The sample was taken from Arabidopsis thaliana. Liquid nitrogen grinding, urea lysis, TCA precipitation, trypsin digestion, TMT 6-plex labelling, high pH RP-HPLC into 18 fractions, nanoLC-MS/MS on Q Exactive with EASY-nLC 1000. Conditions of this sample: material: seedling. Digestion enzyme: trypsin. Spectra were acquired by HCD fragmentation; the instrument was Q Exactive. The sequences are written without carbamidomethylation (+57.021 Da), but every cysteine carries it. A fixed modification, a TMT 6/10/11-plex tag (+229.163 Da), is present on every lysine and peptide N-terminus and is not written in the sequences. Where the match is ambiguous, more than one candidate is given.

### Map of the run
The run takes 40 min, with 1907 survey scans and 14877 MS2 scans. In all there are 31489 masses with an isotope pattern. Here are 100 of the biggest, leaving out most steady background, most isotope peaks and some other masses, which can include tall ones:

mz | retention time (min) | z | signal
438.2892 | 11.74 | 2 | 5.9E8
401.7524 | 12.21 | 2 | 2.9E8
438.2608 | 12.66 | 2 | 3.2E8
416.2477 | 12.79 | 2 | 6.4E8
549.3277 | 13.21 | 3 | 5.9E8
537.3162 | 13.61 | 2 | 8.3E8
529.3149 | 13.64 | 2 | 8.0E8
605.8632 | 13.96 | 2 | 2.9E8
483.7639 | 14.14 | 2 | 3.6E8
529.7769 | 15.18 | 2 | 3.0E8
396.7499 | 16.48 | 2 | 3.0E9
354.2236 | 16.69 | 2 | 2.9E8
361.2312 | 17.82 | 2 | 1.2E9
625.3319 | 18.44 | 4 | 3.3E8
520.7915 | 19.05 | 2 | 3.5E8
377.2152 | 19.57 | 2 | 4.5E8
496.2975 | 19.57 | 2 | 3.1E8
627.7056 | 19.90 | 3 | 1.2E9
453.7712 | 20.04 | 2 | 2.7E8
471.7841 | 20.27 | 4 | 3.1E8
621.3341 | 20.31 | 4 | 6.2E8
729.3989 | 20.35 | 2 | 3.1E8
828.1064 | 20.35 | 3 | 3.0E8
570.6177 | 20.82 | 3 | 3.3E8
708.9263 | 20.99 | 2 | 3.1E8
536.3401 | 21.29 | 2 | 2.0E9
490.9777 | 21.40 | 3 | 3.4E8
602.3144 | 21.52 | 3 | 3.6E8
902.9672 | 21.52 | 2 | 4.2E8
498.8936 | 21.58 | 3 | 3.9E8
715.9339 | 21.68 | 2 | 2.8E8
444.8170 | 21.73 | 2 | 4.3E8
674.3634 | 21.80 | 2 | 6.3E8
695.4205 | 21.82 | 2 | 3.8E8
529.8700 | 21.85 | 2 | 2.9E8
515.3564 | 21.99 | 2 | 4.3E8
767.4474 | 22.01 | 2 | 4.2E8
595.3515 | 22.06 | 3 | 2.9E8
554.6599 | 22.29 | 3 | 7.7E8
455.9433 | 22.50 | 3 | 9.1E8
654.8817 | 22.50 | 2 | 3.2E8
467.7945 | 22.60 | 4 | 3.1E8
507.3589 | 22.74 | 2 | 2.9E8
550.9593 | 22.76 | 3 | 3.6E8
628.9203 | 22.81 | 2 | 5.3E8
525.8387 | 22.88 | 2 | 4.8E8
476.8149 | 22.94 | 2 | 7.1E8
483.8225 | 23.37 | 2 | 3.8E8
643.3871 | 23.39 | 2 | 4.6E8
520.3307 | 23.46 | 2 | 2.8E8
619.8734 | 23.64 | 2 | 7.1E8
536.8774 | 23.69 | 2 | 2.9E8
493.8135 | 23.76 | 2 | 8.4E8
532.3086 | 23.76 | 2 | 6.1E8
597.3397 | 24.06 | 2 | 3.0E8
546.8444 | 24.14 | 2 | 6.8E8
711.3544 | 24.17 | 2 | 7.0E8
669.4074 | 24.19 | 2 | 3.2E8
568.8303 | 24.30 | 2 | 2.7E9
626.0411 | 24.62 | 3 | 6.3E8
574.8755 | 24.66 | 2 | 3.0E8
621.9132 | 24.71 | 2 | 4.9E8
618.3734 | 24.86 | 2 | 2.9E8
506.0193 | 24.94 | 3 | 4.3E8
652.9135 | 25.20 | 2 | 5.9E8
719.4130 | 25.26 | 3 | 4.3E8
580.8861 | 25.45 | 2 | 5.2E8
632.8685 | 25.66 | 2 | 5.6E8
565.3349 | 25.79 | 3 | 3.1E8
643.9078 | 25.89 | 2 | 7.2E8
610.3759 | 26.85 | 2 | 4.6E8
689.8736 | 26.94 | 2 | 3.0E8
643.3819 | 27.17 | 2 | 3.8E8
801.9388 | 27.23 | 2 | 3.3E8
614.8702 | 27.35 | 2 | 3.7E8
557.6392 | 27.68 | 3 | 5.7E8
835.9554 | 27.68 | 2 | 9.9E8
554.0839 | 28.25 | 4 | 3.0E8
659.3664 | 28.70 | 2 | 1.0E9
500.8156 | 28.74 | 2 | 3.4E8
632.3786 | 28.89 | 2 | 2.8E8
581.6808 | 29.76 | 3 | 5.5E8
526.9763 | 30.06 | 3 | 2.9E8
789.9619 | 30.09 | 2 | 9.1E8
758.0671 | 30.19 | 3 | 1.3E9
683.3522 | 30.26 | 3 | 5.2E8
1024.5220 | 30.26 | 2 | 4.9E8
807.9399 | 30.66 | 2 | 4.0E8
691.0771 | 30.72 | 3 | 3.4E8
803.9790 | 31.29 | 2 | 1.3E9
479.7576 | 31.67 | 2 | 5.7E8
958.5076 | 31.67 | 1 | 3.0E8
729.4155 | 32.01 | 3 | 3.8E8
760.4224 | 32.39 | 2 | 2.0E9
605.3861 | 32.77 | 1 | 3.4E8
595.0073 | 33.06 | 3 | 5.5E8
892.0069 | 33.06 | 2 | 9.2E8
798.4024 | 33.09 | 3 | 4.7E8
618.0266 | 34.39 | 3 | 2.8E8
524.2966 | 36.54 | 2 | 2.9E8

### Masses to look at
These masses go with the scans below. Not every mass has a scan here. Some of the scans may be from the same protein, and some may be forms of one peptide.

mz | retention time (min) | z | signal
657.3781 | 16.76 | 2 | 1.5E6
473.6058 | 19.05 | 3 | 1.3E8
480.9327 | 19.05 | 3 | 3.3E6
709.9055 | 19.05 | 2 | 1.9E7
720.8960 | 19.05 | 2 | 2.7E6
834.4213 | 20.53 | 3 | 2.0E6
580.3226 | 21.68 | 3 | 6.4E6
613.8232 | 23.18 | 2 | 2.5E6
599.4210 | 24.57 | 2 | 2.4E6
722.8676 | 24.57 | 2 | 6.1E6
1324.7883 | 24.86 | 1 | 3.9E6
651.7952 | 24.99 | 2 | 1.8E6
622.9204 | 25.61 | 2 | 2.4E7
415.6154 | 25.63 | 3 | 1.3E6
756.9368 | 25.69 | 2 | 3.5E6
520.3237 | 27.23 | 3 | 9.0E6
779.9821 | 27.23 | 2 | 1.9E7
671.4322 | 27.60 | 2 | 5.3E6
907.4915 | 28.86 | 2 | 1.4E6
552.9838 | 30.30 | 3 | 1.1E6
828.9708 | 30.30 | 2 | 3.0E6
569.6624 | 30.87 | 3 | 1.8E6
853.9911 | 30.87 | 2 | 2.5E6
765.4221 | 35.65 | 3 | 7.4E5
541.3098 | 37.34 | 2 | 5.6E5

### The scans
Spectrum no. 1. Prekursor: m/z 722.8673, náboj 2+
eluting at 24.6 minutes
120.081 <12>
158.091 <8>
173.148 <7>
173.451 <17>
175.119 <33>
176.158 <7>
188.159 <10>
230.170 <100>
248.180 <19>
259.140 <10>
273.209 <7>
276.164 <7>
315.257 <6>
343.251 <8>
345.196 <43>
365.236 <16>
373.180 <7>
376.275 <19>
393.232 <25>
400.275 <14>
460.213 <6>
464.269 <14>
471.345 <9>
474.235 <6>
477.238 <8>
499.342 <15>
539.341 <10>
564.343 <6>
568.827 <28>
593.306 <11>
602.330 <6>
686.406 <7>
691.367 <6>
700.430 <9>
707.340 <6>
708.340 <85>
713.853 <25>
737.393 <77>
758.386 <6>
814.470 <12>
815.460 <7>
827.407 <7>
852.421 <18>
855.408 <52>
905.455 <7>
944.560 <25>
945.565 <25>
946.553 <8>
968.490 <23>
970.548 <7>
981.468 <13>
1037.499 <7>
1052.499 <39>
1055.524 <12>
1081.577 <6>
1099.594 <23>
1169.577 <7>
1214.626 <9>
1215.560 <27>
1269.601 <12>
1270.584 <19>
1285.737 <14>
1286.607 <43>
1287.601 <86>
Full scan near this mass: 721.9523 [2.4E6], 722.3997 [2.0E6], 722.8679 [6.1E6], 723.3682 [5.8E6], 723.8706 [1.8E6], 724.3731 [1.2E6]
Putative peptide: YAEDFISNTR
How sure: firm, 99%
Peak assignments: 120.081 imm(F), 158.091 y1-NH3, 175.119 y1, 230.170 cleaved tag, 259.140 y2-NH3, 276.164 y2, 365.236 a1, 373.180 y3-NH3, 393.232 b1, 460.213 y4-NH3, 464.269 b2, 477.238 y4, 593.306 b3, 708.340 b4, 713.853 p-H2O 2+, 737.393 y6, 827.407 a5, 852.421 y7, 855.408 b5, 968.490 b6, 981.468 y8, 1052.499 y9, 1055.524 b7, 1169.577 b8

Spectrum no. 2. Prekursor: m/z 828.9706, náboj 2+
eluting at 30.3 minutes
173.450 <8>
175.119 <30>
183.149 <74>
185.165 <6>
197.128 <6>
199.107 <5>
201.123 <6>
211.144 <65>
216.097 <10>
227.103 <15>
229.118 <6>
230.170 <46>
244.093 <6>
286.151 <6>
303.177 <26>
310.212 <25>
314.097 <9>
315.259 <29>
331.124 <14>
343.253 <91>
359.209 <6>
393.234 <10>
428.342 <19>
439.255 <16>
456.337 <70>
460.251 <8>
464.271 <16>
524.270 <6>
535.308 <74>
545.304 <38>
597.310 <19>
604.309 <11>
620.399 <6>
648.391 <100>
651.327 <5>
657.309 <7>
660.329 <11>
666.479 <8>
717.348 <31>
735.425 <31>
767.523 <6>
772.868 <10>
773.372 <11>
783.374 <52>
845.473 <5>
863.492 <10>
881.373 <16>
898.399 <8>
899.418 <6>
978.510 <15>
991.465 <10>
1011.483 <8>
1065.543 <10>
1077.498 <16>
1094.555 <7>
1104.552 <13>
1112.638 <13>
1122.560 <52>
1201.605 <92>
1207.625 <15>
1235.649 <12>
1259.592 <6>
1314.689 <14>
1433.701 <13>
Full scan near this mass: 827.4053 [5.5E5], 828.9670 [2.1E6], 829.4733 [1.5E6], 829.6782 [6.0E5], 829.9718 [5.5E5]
Putative peptide: LIPLTTEDLEQR
How sure: firm, 99%
Peak assignments: 175.119 y1, 230.170 cleaved tag, 286.151 y2-NH3, 303.177 y2, 315.259 a1, 343.253 b1, 428.342 a2, 456.337 b2, 545.304 y4, 657.309 PLTTED internal, 660.329 y5, 666.479 b4, 767.523 b5, 991.465 y8, 1104.552 y9, 1112.638 b8, 1201.605 y10, 1314.689 y11

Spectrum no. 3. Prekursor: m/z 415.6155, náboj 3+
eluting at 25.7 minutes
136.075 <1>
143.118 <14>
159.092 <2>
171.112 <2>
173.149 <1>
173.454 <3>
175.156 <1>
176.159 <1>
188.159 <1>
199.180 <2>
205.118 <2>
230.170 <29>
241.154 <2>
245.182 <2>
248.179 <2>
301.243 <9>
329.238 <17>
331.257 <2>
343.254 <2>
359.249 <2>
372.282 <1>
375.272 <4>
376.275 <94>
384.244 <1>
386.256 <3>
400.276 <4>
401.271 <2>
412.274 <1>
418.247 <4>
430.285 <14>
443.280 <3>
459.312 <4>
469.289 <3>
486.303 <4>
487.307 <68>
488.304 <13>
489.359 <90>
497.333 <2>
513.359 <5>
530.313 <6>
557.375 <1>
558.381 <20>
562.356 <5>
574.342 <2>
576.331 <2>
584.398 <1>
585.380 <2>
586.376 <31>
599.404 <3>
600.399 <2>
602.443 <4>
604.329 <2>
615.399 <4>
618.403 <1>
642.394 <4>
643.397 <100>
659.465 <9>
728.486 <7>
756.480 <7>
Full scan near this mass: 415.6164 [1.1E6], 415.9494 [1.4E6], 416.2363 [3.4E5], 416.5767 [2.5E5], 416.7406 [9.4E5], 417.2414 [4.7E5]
Putative peptide: VTGVGILK
How sure: firm, 99%
Peak assignments: 143.118 GI-CO internal, 171.112 GI internal, 230.170 cleaved tag, 245.182 y2 2+, 301.243 a1, 329.238 b1, 359.249 y1-NH3, 376.275 y1, 412.274 b2-H2O, 430.285 b2, 459.312 a3, 487.307 b3, 489.359 y2, 558.381 a4, 586.376 b4, 602.443 y3, 615.399 a5, 643.397 b5, 659.465 y4, 728.486 a6, 756.480 b6

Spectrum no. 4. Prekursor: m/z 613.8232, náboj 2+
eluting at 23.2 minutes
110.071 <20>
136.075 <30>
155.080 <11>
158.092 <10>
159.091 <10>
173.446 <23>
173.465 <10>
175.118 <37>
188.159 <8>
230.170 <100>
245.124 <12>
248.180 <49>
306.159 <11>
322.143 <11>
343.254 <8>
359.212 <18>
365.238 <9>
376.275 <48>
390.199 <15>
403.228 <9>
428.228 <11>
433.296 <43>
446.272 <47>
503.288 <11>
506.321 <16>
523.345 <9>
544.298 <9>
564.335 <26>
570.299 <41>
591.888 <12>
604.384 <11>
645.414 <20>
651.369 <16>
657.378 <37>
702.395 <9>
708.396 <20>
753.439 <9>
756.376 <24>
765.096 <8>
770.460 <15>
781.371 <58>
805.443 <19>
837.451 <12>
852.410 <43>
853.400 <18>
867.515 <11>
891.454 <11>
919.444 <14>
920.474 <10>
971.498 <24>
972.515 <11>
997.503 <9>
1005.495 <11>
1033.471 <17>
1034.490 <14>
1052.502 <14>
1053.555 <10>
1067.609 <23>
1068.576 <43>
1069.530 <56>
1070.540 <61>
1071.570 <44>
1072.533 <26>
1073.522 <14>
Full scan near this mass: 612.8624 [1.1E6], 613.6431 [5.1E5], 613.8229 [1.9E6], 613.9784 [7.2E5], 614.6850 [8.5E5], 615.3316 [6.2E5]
Putative peptide: CLYDAISR
How sure: firm, 98%
Peak assignments: 136.075 imm(Y), 158.092 y1-NH3, 175.118 y1, 230.170 cleaved tag, 245.124 y2-NH3, 390.199 b1, 446.272 y4, 503.288 b2, 781.371 b4, 837.451 y7, 852.410 b5

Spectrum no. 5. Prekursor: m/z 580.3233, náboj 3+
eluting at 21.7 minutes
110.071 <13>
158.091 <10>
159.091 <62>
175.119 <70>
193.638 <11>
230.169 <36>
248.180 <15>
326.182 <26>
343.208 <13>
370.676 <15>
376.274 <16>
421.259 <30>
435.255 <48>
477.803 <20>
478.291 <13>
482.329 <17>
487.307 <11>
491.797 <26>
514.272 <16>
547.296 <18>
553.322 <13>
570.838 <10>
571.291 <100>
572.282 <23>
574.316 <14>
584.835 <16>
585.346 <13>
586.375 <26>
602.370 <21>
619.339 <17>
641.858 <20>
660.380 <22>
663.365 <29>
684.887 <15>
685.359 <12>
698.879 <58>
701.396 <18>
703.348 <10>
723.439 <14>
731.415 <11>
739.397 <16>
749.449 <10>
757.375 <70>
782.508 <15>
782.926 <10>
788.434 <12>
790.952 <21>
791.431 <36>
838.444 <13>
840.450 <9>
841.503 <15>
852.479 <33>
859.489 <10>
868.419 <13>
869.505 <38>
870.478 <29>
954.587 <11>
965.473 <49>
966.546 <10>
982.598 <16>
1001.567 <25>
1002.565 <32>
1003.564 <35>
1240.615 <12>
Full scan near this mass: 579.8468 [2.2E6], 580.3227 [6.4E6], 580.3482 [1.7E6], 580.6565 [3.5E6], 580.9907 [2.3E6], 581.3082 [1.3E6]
Putative peptide: RIPSGELWGGNPAR
How sure: firm, 99%
Peak assignments: 158.091 y1-NH3, 159.091 imm(W), 175.119 y1, 193.638 b1 2+, 230.169 cleaved tag, 326.182 y3-NH3, 343.208 y3, 370.676 y7-NH3 2+, 435.255 b6 2+, 482.329 b2-NH3, 491.797 b7 2+, 514.272 y5, 571.291 y6, 572.282 y11 2+, 574.316 p-H2O 3+, 584.835 b8 2+, 641.858 b10 2+, 698.879 b11 2+, 723.439 b5-NH3, 757.375 y7, 782.926 b13 2+, 841.503 a6, 852.479 b6-NH3, 869.505 b6, 954.587 a7, 982.598 b7, 1240.615 y12

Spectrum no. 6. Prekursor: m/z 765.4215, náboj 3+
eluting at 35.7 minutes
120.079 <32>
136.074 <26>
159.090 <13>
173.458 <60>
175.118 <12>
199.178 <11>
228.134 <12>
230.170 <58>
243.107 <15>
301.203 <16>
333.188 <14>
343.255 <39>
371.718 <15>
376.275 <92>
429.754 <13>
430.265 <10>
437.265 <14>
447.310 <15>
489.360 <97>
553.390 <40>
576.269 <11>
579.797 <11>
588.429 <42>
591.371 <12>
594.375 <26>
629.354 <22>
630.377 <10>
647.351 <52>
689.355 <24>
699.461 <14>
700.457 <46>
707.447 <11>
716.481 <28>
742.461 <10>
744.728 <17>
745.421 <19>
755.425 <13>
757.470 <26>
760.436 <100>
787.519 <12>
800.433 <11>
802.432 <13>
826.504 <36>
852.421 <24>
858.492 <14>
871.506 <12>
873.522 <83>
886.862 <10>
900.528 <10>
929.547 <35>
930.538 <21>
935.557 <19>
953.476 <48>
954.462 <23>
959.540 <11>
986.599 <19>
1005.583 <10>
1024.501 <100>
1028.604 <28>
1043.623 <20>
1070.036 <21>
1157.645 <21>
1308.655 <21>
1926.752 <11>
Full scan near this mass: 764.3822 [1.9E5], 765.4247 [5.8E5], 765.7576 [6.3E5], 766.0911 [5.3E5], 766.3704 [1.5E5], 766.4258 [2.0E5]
Putative peptide: TNTTILLGNIATYLNEGTR
How sure: firm, 99%
Peak assignments: 136.074 imm(Y), 175.118 y1, 230.170 cleaved tag, 333.188 y3, 576.269 y5, 629.354 b4-H2O, 647.351 b4, 689.355 y6, 760.436 b5, 852.421 y7, 873.522 b6, 953.476 y8, 986.599 b7, 1024.501 y9, 1043.623 b8, 1308.655 y12

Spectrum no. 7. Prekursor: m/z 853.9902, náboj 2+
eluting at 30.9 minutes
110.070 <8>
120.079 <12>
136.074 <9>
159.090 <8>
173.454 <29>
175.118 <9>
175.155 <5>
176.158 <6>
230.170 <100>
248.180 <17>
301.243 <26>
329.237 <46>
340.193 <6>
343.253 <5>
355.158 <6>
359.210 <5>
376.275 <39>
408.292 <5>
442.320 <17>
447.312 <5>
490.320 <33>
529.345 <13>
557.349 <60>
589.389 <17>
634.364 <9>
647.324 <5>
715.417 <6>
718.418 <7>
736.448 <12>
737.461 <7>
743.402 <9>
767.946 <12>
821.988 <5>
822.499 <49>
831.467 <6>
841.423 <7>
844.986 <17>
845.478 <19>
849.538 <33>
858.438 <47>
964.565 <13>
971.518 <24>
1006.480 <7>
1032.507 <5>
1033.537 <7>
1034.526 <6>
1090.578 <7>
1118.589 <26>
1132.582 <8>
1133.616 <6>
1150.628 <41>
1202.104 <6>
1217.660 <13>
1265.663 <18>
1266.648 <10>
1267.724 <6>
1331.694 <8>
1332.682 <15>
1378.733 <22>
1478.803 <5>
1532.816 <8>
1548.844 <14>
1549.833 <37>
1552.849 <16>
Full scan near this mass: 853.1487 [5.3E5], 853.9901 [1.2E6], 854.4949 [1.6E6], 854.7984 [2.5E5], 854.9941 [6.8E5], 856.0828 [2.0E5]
Putative peptide: VIDGEDLFVNK
How sure: firm, 99%
Peak assignments: 120.079 imm(F), 230.170 cleaved tag, 301.243 a1, 329.237 b1, 376.275 y1, 442.320 b2, 490.320 y2, 529.345 a3, 557.349 b3, 589.389 y3, 715.417 a5, 736.448 y4, 743.402 b5, 844.986 p-H2O 2+, 845.478 p-NH3 2+, 849.538 y5, 858.438 b6, 964.565 y6, 971.518 b7, 1118.589 b8, 1133.616 y8-NH3, 1150.628 y8, 1217.660 b9, 1265.663 y9, 1331.694 b10, 1378.733 y10

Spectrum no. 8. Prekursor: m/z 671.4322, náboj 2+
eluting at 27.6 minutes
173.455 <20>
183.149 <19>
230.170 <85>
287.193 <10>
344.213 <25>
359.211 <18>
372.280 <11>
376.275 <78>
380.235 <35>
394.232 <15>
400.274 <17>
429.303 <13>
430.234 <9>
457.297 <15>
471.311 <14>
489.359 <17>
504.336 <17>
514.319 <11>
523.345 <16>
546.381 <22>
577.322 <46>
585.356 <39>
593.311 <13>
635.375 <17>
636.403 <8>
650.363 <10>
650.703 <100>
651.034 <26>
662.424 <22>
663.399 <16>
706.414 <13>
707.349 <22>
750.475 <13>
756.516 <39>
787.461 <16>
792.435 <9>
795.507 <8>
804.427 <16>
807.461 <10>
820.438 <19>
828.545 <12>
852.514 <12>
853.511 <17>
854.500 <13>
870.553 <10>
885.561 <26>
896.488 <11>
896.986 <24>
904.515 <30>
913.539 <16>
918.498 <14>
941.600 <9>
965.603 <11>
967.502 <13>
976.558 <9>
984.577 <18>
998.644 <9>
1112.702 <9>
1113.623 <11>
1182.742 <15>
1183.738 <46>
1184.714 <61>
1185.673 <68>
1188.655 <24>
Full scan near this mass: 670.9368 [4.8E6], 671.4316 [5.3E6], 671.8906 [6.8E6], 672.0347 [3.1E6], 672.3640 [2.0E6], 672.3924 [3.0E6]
Putative peptide: NIGPLEIK
How sure: fair, 75%
Alternatives: GIANPLGIK as its M+1 isotope - speculative, 15%
More than one sequence is compatible with the scan.
Peak assignments under the best match: 230.170 cleaved tag, 344.213 b1, 376.275 y1, 429.303 a2, 457.297 b2, 489.359 y2, 514.319 b3, 662.424 p-H2O 2+, 828.545 y5, 885.561 y6, 998.644 y7

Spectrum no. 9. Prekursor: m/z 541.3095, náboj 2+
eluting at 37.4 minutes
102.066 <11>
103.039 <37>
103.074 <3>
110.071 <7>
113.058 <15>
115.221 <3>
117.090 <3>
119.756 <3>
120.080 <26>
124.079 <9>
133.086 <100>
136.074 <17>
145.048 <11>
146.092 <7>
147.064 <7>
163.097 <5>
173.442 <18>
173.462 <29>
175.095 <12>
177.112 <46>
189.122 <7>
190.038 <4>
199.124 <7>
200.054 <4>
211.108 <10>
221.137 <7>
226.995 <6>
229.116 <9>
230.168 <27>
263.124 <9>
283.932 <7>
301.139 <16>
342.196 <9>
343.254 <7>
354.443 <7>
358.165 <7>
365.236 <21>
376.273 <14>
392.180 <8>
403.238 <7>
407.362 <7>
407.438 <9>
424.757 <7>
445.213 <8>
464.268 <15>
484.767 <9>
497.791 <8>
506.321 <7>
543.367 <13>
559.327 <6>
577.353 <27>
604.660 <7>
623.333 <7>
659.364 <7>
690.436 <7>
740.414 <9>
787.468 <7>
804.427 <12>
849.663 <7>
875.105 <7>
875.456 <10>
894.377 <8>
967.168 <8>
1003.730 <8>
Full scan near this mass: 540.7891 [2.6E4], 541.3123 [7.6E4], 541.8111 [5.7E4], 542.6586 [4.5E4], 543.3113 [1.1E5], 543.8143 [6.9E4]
Putative peptide: unknown

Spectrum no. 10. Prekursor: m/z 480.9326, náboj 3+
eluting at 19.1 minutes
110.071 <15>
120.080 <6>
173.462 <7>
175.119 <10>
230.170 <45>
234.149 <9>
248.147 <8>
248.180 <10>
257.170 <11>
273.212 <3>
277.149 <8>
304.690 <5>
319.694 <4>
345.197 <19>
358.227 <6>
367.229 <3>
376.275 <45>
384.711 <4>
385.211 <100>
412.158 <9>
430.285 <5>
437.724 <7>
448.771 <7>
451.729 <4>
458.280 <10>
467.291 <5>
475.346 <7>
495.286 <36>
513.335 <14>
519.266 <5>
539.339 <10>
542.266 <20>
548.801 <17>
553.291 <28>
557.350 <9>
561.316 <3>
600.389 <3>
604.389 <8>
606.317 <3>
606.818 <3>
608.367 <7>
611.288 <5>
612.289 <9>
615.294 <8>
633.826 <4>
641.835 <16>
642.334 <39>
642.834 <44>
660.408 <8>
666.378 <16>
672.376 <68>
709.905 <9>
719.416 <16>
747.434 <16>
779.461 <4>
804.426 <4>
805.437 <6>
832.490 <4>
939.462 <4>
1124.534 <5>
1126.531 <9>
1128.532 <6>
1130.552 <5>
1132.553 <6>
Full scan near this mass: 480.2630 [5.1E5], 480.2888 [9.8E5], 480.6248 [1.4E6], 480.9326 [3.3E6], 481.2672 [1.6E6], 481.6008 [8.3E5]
Putative peptide: DIVDAHYK + a sodium ion in place of a proton (+21.982 Da) (site open)
How sure: good, 90%
Peak assignments: 110.071 imm(H), 230.170 cleaved tag, 345.197 b1, 376.275 y1, 430.285 a2, 451.729 b6 2+, 458.280 b2, 539.339 y2, 548.801 y7 2+, 557.350 b3, 747.434 y4

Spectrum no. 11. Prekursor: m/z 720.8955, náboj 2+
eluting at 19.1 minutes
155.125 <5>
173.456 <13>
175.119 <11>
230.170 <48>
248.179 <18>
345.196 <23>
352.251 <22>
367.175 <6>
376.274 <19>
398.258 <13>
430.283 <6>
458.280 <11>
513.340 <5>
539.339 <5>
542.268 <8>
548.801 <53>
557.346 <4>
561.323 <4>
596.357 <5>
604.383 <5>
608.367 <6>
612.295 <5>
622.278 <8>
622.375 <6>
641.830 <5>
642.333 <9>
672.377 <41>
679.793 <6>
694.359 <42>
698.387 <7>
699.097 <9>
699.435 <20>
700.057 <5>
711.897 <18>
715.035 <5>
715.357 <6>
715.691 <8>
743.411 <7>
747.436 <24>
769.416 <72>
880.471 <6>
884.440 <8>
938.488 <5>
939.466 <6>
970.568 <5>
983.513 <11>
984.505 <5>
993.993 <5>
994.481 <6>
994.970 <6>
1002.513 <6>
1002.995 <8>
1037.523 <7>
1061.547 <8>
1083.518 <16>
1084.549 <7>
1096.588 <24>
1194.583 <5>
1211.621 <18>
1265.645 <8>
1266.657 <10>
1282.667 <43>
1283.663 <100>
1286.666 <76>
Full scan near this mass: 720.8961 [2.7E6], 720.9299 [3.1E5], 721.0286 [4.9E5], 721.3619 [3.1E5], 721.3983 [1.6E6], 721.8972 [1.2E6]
Same neutral mass and time as scan 10, whose b2, b3, y2, y4 and y7 2+ are here too. So it is probably the same peptide, although on its own this scan gives no match.
Putative peptide: unknown

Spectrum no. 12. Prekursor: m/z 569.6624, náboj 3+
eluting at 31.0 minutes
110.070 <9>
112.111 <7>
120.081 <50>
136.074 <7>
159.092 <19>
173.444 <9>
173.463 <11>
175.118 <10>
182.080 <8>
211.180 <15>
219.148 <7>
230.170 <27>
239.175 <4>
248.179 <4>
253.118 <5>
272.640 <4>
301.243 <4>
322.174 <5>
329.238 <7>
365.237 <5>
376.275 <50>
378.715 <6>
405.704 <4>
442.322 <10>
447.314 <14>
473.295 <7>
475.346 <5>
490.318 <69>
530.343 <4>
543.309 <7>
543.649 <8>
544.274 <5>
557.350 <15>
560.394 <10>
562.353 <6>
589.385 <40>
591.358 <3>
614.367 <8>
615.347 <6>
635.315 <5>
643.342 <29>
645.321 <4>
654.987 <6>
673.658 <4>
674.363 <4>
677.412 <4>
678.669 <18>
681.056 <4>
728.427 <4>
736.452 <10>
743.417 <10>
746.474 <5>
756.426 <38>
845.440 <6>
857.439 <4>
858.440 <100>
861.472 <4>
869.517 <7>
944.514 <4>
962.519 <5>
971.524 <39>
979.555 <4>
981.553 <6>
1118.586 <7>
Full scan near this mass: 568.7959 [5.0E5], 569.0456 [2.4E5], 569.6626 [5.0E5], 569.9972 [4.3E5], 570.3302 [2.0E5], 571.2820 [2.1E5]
Same neutral mass as scan 7, in a different charge state and at about the same time. Shared peaks include that scan's b5, b6, b7, b8, y1, y2, y3 and y4.
Putative peptide: VIDGEDLFVNK
How sure: firm, 99%
Peak assignments: 120.081 imm(F), 230.170 cleaved tag, 301.243 a1, 329.238 b1, 376.275 y1, 442.322 b2, 473.295 y2-NH3, 490.318 y2, 557.350 b3, 589.385 y3, 614.367 b4, 736.452 y4, 743.417 b5, 858.440 b6, 971.524 b7, 1118.586 b8

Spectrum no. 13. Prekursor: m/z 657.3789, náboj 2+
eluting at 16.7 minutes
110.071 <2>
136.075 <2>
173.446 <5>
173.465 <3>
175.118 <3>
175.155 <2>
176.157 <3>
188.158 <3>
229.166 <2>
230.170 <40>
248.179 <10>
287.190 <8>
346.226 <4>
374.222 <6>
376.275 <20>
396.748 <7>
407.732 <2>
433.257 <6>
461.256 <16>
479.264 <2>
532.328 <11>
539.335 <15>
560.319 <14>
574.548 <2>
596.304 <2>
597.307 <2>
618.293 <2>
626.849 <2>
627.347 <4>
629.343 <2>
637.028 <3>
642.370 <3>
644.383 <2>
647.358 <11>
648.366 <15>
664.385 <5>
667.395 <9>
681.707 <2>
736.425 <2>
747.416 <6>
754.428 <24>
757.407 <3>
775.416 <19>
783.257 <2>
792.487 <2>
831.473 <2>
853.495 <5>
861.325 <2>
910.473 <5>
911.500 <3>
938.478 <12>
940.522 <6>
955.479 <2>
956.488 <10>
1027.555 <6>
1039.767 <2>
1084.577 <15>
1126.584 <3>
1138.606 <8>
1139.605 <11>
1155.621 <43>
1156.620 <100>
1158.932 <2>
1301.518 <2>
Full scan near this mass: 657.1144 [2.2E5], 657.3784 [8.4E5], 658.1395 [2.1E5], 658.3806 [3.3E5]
Putative peptide: GSSVSQYK
How sure: firm, 99%
Peak assignments: 136.075 imm(Y), 230.170 cleaved tag, 287.190 b1, 346.226 a2, 374.222 b2, 376.275 y1, 433.257 a3, 461.256 b3, 532.328 a4, 539.335 y2, 560.319 b4, 629.343 b5-H2O, 647.358 b5, 648.366 p-H2O 2+, 667.395 y3, 736.425 y4-H2O, 747.416 a6, 754.428 y4, 757.407 b6-H2O, 775.416 b6, 853.495 y5, 938.478 b7, 940.522 y6, 1027.555 y7

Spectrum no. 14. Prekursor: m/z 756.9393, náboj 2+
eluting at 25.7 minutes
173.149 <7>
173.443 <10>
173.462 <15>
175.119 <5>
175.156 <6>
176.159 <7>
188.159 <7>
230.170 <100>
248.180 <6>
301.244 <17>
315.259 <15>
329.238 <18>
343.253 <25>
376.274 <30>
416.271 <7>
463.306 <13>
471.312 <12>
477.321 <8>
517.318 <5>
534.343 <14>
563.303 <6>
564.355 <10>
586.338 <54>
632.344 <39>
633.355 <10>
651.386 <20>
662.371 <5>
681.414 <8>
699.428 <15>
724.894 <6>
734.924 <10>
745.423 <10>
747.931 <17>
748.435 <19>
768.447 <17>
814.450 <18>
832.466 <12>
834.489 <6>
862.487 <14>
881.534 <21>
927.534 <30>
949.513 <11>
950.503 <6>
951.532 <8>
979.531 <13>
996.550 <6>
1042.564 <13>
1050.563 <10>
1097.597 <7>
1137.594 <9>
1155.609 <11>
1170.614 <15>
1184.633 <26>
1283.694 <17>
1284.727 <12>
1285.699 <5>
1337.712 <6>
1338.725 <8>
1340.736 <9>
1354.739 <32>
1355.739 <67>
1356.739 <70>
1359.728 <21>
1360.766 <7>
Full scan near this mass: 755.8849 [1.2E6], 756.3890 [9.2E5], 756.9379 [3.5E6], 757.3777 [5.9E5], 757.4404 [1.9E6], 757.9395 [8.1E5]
Putative peptide: VSTDLSFASK
How sure: firm, 99%
Peak assignments: 230.170 cleaved tag, 301.244 a1, 329.238 b1, 376.274 y1, 416.271 b2, 463.306 y2, 517.318 b3, 534.343 y3, 632.344 b4, 681.414 y4, 745.423 b5, 747.931 p-H2O 2+, 748.435 p-H2O 2+ isotope, 768.447 y5, 814.450 b6-H2O, 832.466 b6, 881.534 y6, 951.532 a7, 979.531 b7, 996.550 y7, 1050.563 b8, 1097.597 y8, 1137.594 b9, 1184.633 y9

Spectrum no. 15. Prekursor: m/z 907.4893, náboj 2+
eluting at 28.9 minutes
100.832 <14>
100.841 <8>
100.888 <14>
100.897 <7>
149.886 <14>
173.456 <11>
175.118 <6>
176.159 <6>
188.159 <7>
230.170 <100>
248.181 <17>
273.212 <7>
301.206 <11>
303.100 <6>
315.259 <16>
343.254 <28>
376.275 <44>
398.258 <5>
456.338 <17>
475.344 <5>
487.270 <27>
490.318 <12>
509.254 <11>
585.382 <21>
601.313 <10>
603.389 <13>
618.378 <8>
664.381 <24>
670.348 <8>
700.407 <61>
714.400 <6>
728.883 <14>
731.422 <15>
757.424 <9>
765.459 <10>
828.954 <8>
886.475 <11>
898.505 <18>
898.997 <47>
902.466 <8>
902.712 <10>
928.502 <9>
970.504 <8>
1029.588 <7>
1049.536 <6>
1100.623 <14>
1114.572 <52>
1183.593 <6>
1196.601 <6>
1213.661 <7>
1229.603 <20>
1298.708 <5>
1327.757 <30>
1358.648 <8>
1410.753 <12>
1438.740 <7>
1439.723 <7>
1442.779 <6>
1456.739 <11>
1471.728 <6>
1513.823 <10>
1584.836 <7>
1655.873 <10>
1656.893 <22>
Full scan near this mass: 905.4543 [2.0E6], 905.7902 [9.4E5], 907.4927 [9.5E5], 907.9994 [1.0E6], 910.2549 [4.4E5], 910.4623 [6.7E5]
Putative peptide: LLEN(+0.98)GEYFQNK
How sure: firm, 99%
Peak assignments: 230.170 cleaved tag, 315.259 a1, 343.254 b1, 376.275 y1, 456.338 b2, 490.318 y2, 585.382 b3, 618.378 y3, 700.407 b4, 757.424 b5, 886.475 b6, 928.502 y5, 1049.536 b7, 1114.572 y7, 1196.601 b8, 1229.603 y8, 1358.648 y9, 1471.728 y10

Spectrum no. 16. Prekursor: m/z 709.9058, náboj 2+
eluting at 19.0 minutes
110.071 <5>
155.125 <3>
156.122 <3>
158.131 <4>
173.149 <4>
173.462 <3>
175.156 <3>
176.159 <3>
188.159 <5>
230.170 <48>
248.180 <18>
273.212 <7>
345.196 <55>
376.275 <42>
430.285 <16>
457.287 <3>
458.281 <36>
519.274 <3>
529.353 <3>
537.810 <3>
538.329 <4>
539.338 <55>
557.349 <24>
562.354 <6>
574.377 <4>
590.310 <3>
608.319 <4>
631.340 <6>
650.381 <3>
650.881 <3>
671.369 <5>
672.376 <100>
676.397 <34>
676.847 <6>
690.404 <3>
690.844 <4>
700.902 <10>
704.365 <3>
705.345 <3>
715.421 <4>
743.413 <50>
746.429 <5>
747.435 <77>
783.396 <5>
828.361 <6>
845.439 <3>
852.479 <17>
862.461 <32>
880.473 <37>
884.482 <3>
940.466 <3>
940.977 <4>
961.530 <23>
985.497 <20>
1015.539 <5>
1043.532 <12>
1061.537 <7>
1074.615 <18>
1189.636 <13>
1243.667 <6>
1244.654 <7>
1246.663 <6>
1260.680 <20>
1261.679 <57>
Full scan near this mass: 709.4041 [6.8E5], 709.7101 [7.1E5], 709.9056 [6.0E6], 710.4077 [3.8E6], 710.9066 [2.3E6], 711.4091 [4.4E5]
Compared with scan 10, this peptide measures about 21.98 Da lighter. The peaks in common include that scan's b1, b2, b3, y1, y2 and y4. Shifted by that mass, divided by the ion's charge: that scan's y7 2+ to 537.810.
Putative peptide: DIVDAHYK
How sure: firm, 99%
Peak assignments: 110.071 imm(H), 230.170 cleaved tag, 345.196 b1, 376.275 y1, 430.285 a2, 458.281 b2, 529.353 a3, 537.810 y7 2+, 539.338 y2, 557.349 b3, 672.376 b4, 676.397 y3, 700.902 p-H2O 2+, 715.421 a5, 743.413 b5, 747.435 y4, 845.439 y5-NH3, 852.479 a6, 862.461 y5, 880.473 b6, 961.530 y6, 1015.539 a7, 1043.532 b7, 1074.615 y7

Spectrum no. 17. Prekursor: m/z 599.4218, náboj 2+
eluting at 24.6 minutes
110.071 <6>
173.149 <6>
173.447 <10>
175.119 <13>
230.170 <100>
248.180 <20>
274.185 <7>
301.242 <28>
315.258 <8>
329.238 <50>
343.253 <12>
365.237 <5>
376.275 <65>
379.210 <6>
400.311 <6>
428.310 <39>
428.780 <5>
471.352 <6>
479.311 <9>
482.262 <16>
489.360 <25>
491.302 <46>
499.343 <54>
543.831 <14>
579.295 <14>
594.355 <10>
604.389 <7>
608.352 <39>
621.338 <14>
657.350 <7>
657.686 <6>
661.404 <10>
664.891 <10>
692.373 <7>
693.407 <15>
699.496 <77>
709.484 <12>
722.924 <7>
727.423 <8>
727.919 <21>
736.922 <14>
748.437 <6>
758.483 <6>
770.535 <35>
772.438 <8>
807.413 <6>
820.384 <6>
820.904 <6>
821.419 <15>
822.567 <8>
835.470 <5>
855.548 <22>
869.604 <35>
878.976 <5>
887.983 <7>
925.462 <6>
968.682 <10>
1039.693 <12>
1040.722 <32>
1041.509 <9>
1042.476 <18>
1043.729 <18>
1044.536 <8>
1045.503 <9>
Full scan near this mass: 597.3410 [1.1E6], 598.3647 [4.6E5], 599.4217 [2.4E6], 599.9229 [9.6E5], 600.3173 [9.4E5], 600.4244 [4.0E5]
Putative peptide: VVAPIIK
How sure: fair, 70%
Peak assignments: 230.170 cleaved tag, 301.242 a1, 329.238 b1, 376.275 y1, 400.311 a2, 428.310 b2, 471.352 a3, 489.360 y2, 499.343 b3, 699.496 y4, 709.484 b5, 770.535 y5, 822.567 b6, 869.604 y6

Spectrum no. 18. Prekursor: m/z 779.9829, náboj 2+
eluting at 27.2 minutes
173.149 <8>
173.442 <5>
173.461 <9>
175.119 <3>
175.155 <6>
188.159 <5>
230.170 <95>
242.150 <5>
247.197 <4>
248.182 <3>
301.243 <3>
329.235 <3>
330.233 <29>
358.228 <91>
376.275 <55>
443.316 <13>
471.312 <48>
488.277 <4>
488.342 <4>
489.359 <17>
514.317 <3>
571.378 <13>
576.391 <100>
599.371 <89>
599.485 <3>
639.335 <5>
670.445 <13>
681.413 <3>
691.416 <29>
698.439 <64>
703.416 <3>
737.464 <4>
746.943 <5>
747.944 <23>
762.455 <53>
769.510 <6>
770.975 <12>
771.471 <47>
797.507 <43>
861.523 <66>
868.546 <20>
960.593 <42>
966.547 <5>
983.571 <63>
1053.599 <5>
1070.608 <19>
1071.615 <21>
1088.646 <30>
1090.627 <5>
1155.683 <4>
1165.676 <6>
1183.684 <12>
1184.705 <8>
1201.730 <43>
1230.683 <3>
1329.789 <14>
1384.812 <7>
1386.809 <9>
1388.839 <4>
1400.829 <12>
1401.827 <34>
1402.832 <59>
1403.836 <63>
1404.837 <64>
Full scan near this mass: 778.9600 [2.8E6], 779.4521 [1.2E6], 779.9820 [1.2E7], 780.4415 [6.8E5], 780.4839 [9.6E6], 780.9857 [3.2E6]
Putative peptide: QLQVVADSLK
How sure: firm, 99%
Peak assignments: 230.170 cleaved tag, 242.150 LQ internal, 330.233 a1, 358.228 b1, 376.275 y1, 443.316 a2, 471.312 b2, 489.359 y2, 571.378 a3, 576.391 y3, 599.371 b3, 670.445 a4, 681.413 b4-NH3, 691.416 y4, 698.439 b4, 762.455 y5, 769.510 a5, 770.975 p-H2O 2+, 771.471 p-NH3 2+, 797.507 b5, 861.523 y6, 868.546 b6, 960.593 y7, 966.547 b7-NH3, 983.571 b7, 1070.608 b8, 1071.615 y8-NH3, 1088.646 y8, 1165.676 b9-H2O, 1183.684 b9, 1184.705 y9-NH3, 1201.730 y9

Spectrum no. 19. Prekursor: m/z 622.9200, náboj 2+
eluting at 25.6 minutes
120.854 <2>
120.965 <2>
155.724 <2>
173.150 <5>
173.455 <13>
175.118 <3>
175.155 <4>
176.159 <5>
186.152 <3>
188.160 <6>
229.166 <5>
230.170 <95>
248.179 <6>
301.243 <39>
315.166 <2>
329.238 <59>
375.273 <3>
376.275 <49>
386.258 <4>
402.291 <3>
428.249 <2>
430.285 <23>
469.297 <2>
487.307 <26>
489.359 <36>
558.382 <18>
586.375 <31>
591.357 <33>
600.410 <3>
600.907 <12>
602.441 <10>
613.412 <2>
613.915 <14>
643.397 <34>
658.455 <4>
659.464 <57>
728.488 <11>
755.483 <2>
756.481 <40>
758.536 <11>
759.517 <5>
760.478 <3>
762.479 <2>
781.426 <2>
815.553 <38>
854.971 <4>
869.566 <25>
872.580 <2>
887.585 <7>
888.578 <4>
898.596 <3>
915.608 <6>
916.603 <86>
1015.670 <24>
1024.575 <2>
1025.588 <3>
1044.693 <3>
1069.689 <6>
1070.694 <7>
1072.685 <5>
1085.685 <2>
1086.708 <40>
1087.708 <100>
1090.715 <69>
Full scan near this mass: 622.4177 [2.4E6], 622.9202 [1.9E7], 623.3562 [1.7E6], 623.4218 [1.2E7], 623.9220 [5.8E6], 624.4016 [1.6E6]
Same neutral mass as scan 3, in a different charge state and at about the same time. Shared peaks include that scan's b3, b4, b5, b6, y1, y2, y3 and y4.
Putative peptide: VTGVGILK
How sure: firm, 99%
Peak assignments: 230.170 cleaved tag, 301.243 a1, 315.166 TGVG internal, 329.238 b1, 376.275 y1, 402.291 a2, 430.285 b2, 469.297 b3-H2O, 487.307 b3, 489.359 y2, 558.382 a4, 586.375 b4, 602.441 y3, 613.915 p-H2O 2+, 643.397 b5, 659.464 y4, 728.488 a6, 756.481 b6, 758.536 y5, 815.553 y6, 869.566 b7, 898.596 y7-H2O, 916.603 y7

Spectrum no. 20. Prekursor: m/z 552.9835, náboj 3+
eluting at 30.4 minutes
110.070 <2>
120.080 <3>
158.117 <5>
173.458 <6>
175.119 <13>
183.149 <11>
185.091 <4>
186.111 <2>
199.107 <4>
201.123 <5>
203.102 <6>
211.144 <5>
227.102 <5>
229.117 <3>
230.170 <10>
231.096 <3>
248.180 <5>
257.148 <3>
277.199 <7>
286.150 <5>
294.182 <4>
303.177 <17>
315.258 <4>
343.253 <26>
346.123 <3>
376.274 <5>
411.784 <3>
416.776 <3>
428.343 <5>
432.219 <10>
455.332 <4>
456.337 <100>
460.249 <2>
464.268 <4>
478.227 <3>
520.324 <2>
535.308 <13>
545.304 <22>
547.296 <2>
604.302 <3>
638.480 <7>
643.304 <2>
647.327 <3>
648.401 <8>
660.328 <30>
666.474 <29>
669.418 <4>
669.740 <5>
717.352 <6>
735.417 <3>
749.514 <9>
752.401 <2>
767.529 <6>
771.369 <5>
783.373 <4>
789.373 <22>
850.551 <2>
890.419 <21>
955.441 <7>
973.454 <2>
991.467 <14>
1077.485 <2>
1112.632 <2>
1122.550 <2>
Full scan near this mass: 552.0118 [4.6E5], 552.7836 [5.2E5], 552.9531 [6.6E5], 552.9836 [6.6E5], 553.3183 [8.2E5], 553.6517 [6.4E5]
The same neutral mass as scan 2, in a different charge state and at about the same time. Recurring here: that scan's b2, b4, b8, y1, y2, y4, y5 and y8.
Putative peptide: LIPLTTEDLEQR
How sure: firm, 99%
Peak assignments: 175.119 y1, 183.149 IP-CO internal, 185.091 TT-H2O internal, 201.123 DL-CO internal, 203.102 TT internal, 211.144 IP internal, 229.117 DL internal, 230.170 cleaved tag, 231.096 TE internal, 286.150 y2-NH3, 303.177 y2, 315.258 a1, 343.253 b1, 346.123 TED internal, 428.343 a2, 432.219 y3, 456.337 b2, 545.304 y4, 638.480 a4, 643.304 y5-NH3, 660.328 y5, 666.474 b4, 749.514 b5-H2O, 771.369 y6-H2O, 789.373 y6, 850.551 b6-H2O, 890.419 y7, 973.454 y8-H2O, 991.467 y8, 1112.632 b8

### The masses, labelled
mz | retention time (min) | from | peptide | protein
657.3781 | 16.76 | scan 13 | GSSVSQYK | GH3.15
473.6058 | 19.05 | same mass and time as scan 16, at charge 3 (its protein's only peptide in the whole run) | DIVDAHYK | GLN1-2 (or a close relative) (rests on one peptide)
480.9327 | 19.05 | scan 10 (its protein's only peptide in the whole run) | DIVDAHYK and a sodium ion in place of a proton (+21.982 Da), position not fixed by the fragments | GLN1-2 (or a close relative) (rests on one peptide)
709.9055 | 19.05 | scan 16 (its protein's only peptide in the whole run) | DIVDAHYK | GLN1-2 (or a close relative) (rests on one peptide)
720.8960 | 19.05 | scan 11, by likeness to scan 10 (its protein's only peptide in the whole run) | DIVDAHYK with a sodium ion in place of a proton (+21.982 Da) (unlocalised) | GLN1-2 (or a close relative) (rests on one peptide)
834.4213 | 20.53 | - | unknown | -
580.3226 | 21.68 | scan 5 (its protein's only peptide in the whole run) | RIPSGELWGGNPAR | GAMMACAL1 (or a close relative) (rests on one peptide)
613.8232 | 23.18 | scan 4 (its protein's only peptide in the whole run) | CLYDAISR | CBSCBSPB3 (or a close relative) (rests on one peptide)
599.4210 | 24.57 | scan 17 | VVAPIIK (uncertain) | At3g52640/At3g52650, if the peptide is right
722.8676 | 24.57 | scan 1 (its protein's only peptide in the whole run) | YAEDFISNTR | At1g22430 (rests on one peptide)
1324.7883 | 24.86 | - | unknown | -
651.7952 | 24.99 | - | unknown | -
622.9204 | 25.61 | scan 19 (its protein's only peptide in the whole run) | VTGVGILK | SKU5 (rests on one peptide)
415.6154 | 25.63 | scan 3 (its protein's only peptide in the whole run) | VTGVGILK | SKU5 (rests on one peptide)
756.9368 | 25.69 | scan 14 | VSTDLSFASK | At3g52640/At3g52650
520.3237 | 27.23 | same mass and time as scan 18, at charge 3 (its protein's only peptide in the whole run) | QLQVVADSLK | PNSL1 (rests on one peptide)
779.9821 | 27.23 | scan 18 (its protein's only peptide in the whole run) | QLQVVADSLK | PNSL1 (rests on one peptide)
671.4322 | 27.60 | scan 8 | NIGPLEIK (uncertain) | GH3.15, if the peptide is right
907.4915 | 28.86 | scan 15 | LLEN(+0.98)GEYFQNK | CTEXP
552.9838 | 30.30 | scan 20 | LIPLTTEDLEQR | GH3.15
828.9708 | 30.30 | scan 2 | LIPLTTEDLEQR | GH3.15
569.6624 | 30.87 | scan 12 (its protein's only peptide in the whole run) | VIDGEDLFVNK | hypothetical protein (A0A7G2F6H5) (rests on one peptide)
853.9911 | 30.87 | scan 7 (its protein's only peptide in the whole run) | VIDGEDLFVNK | hypothetical protein (A0A7G2F6H5) (rests on one peptide)
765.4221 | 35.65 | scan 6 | TNTTILLGNIATYLNEGTR | CTEXP
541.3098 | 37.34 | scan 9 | unknown | -

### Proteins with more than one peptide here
- Scans 2, 13 and 20: 2 peptides of Indole-3-acetic acid-amido synthetase GH3.15 (GH3.15, Q8GZ29). These scans cover residues 107-118 and 549-556 of its 595 residues. Scan 8 may belong here too.
- Scans 6 and 15: 2 peptides of Kinase family with ARM repeat domain-containing protein (CTEXP, F4II29). These scans cover residues 277-287 and 461-479 of its 798 residues.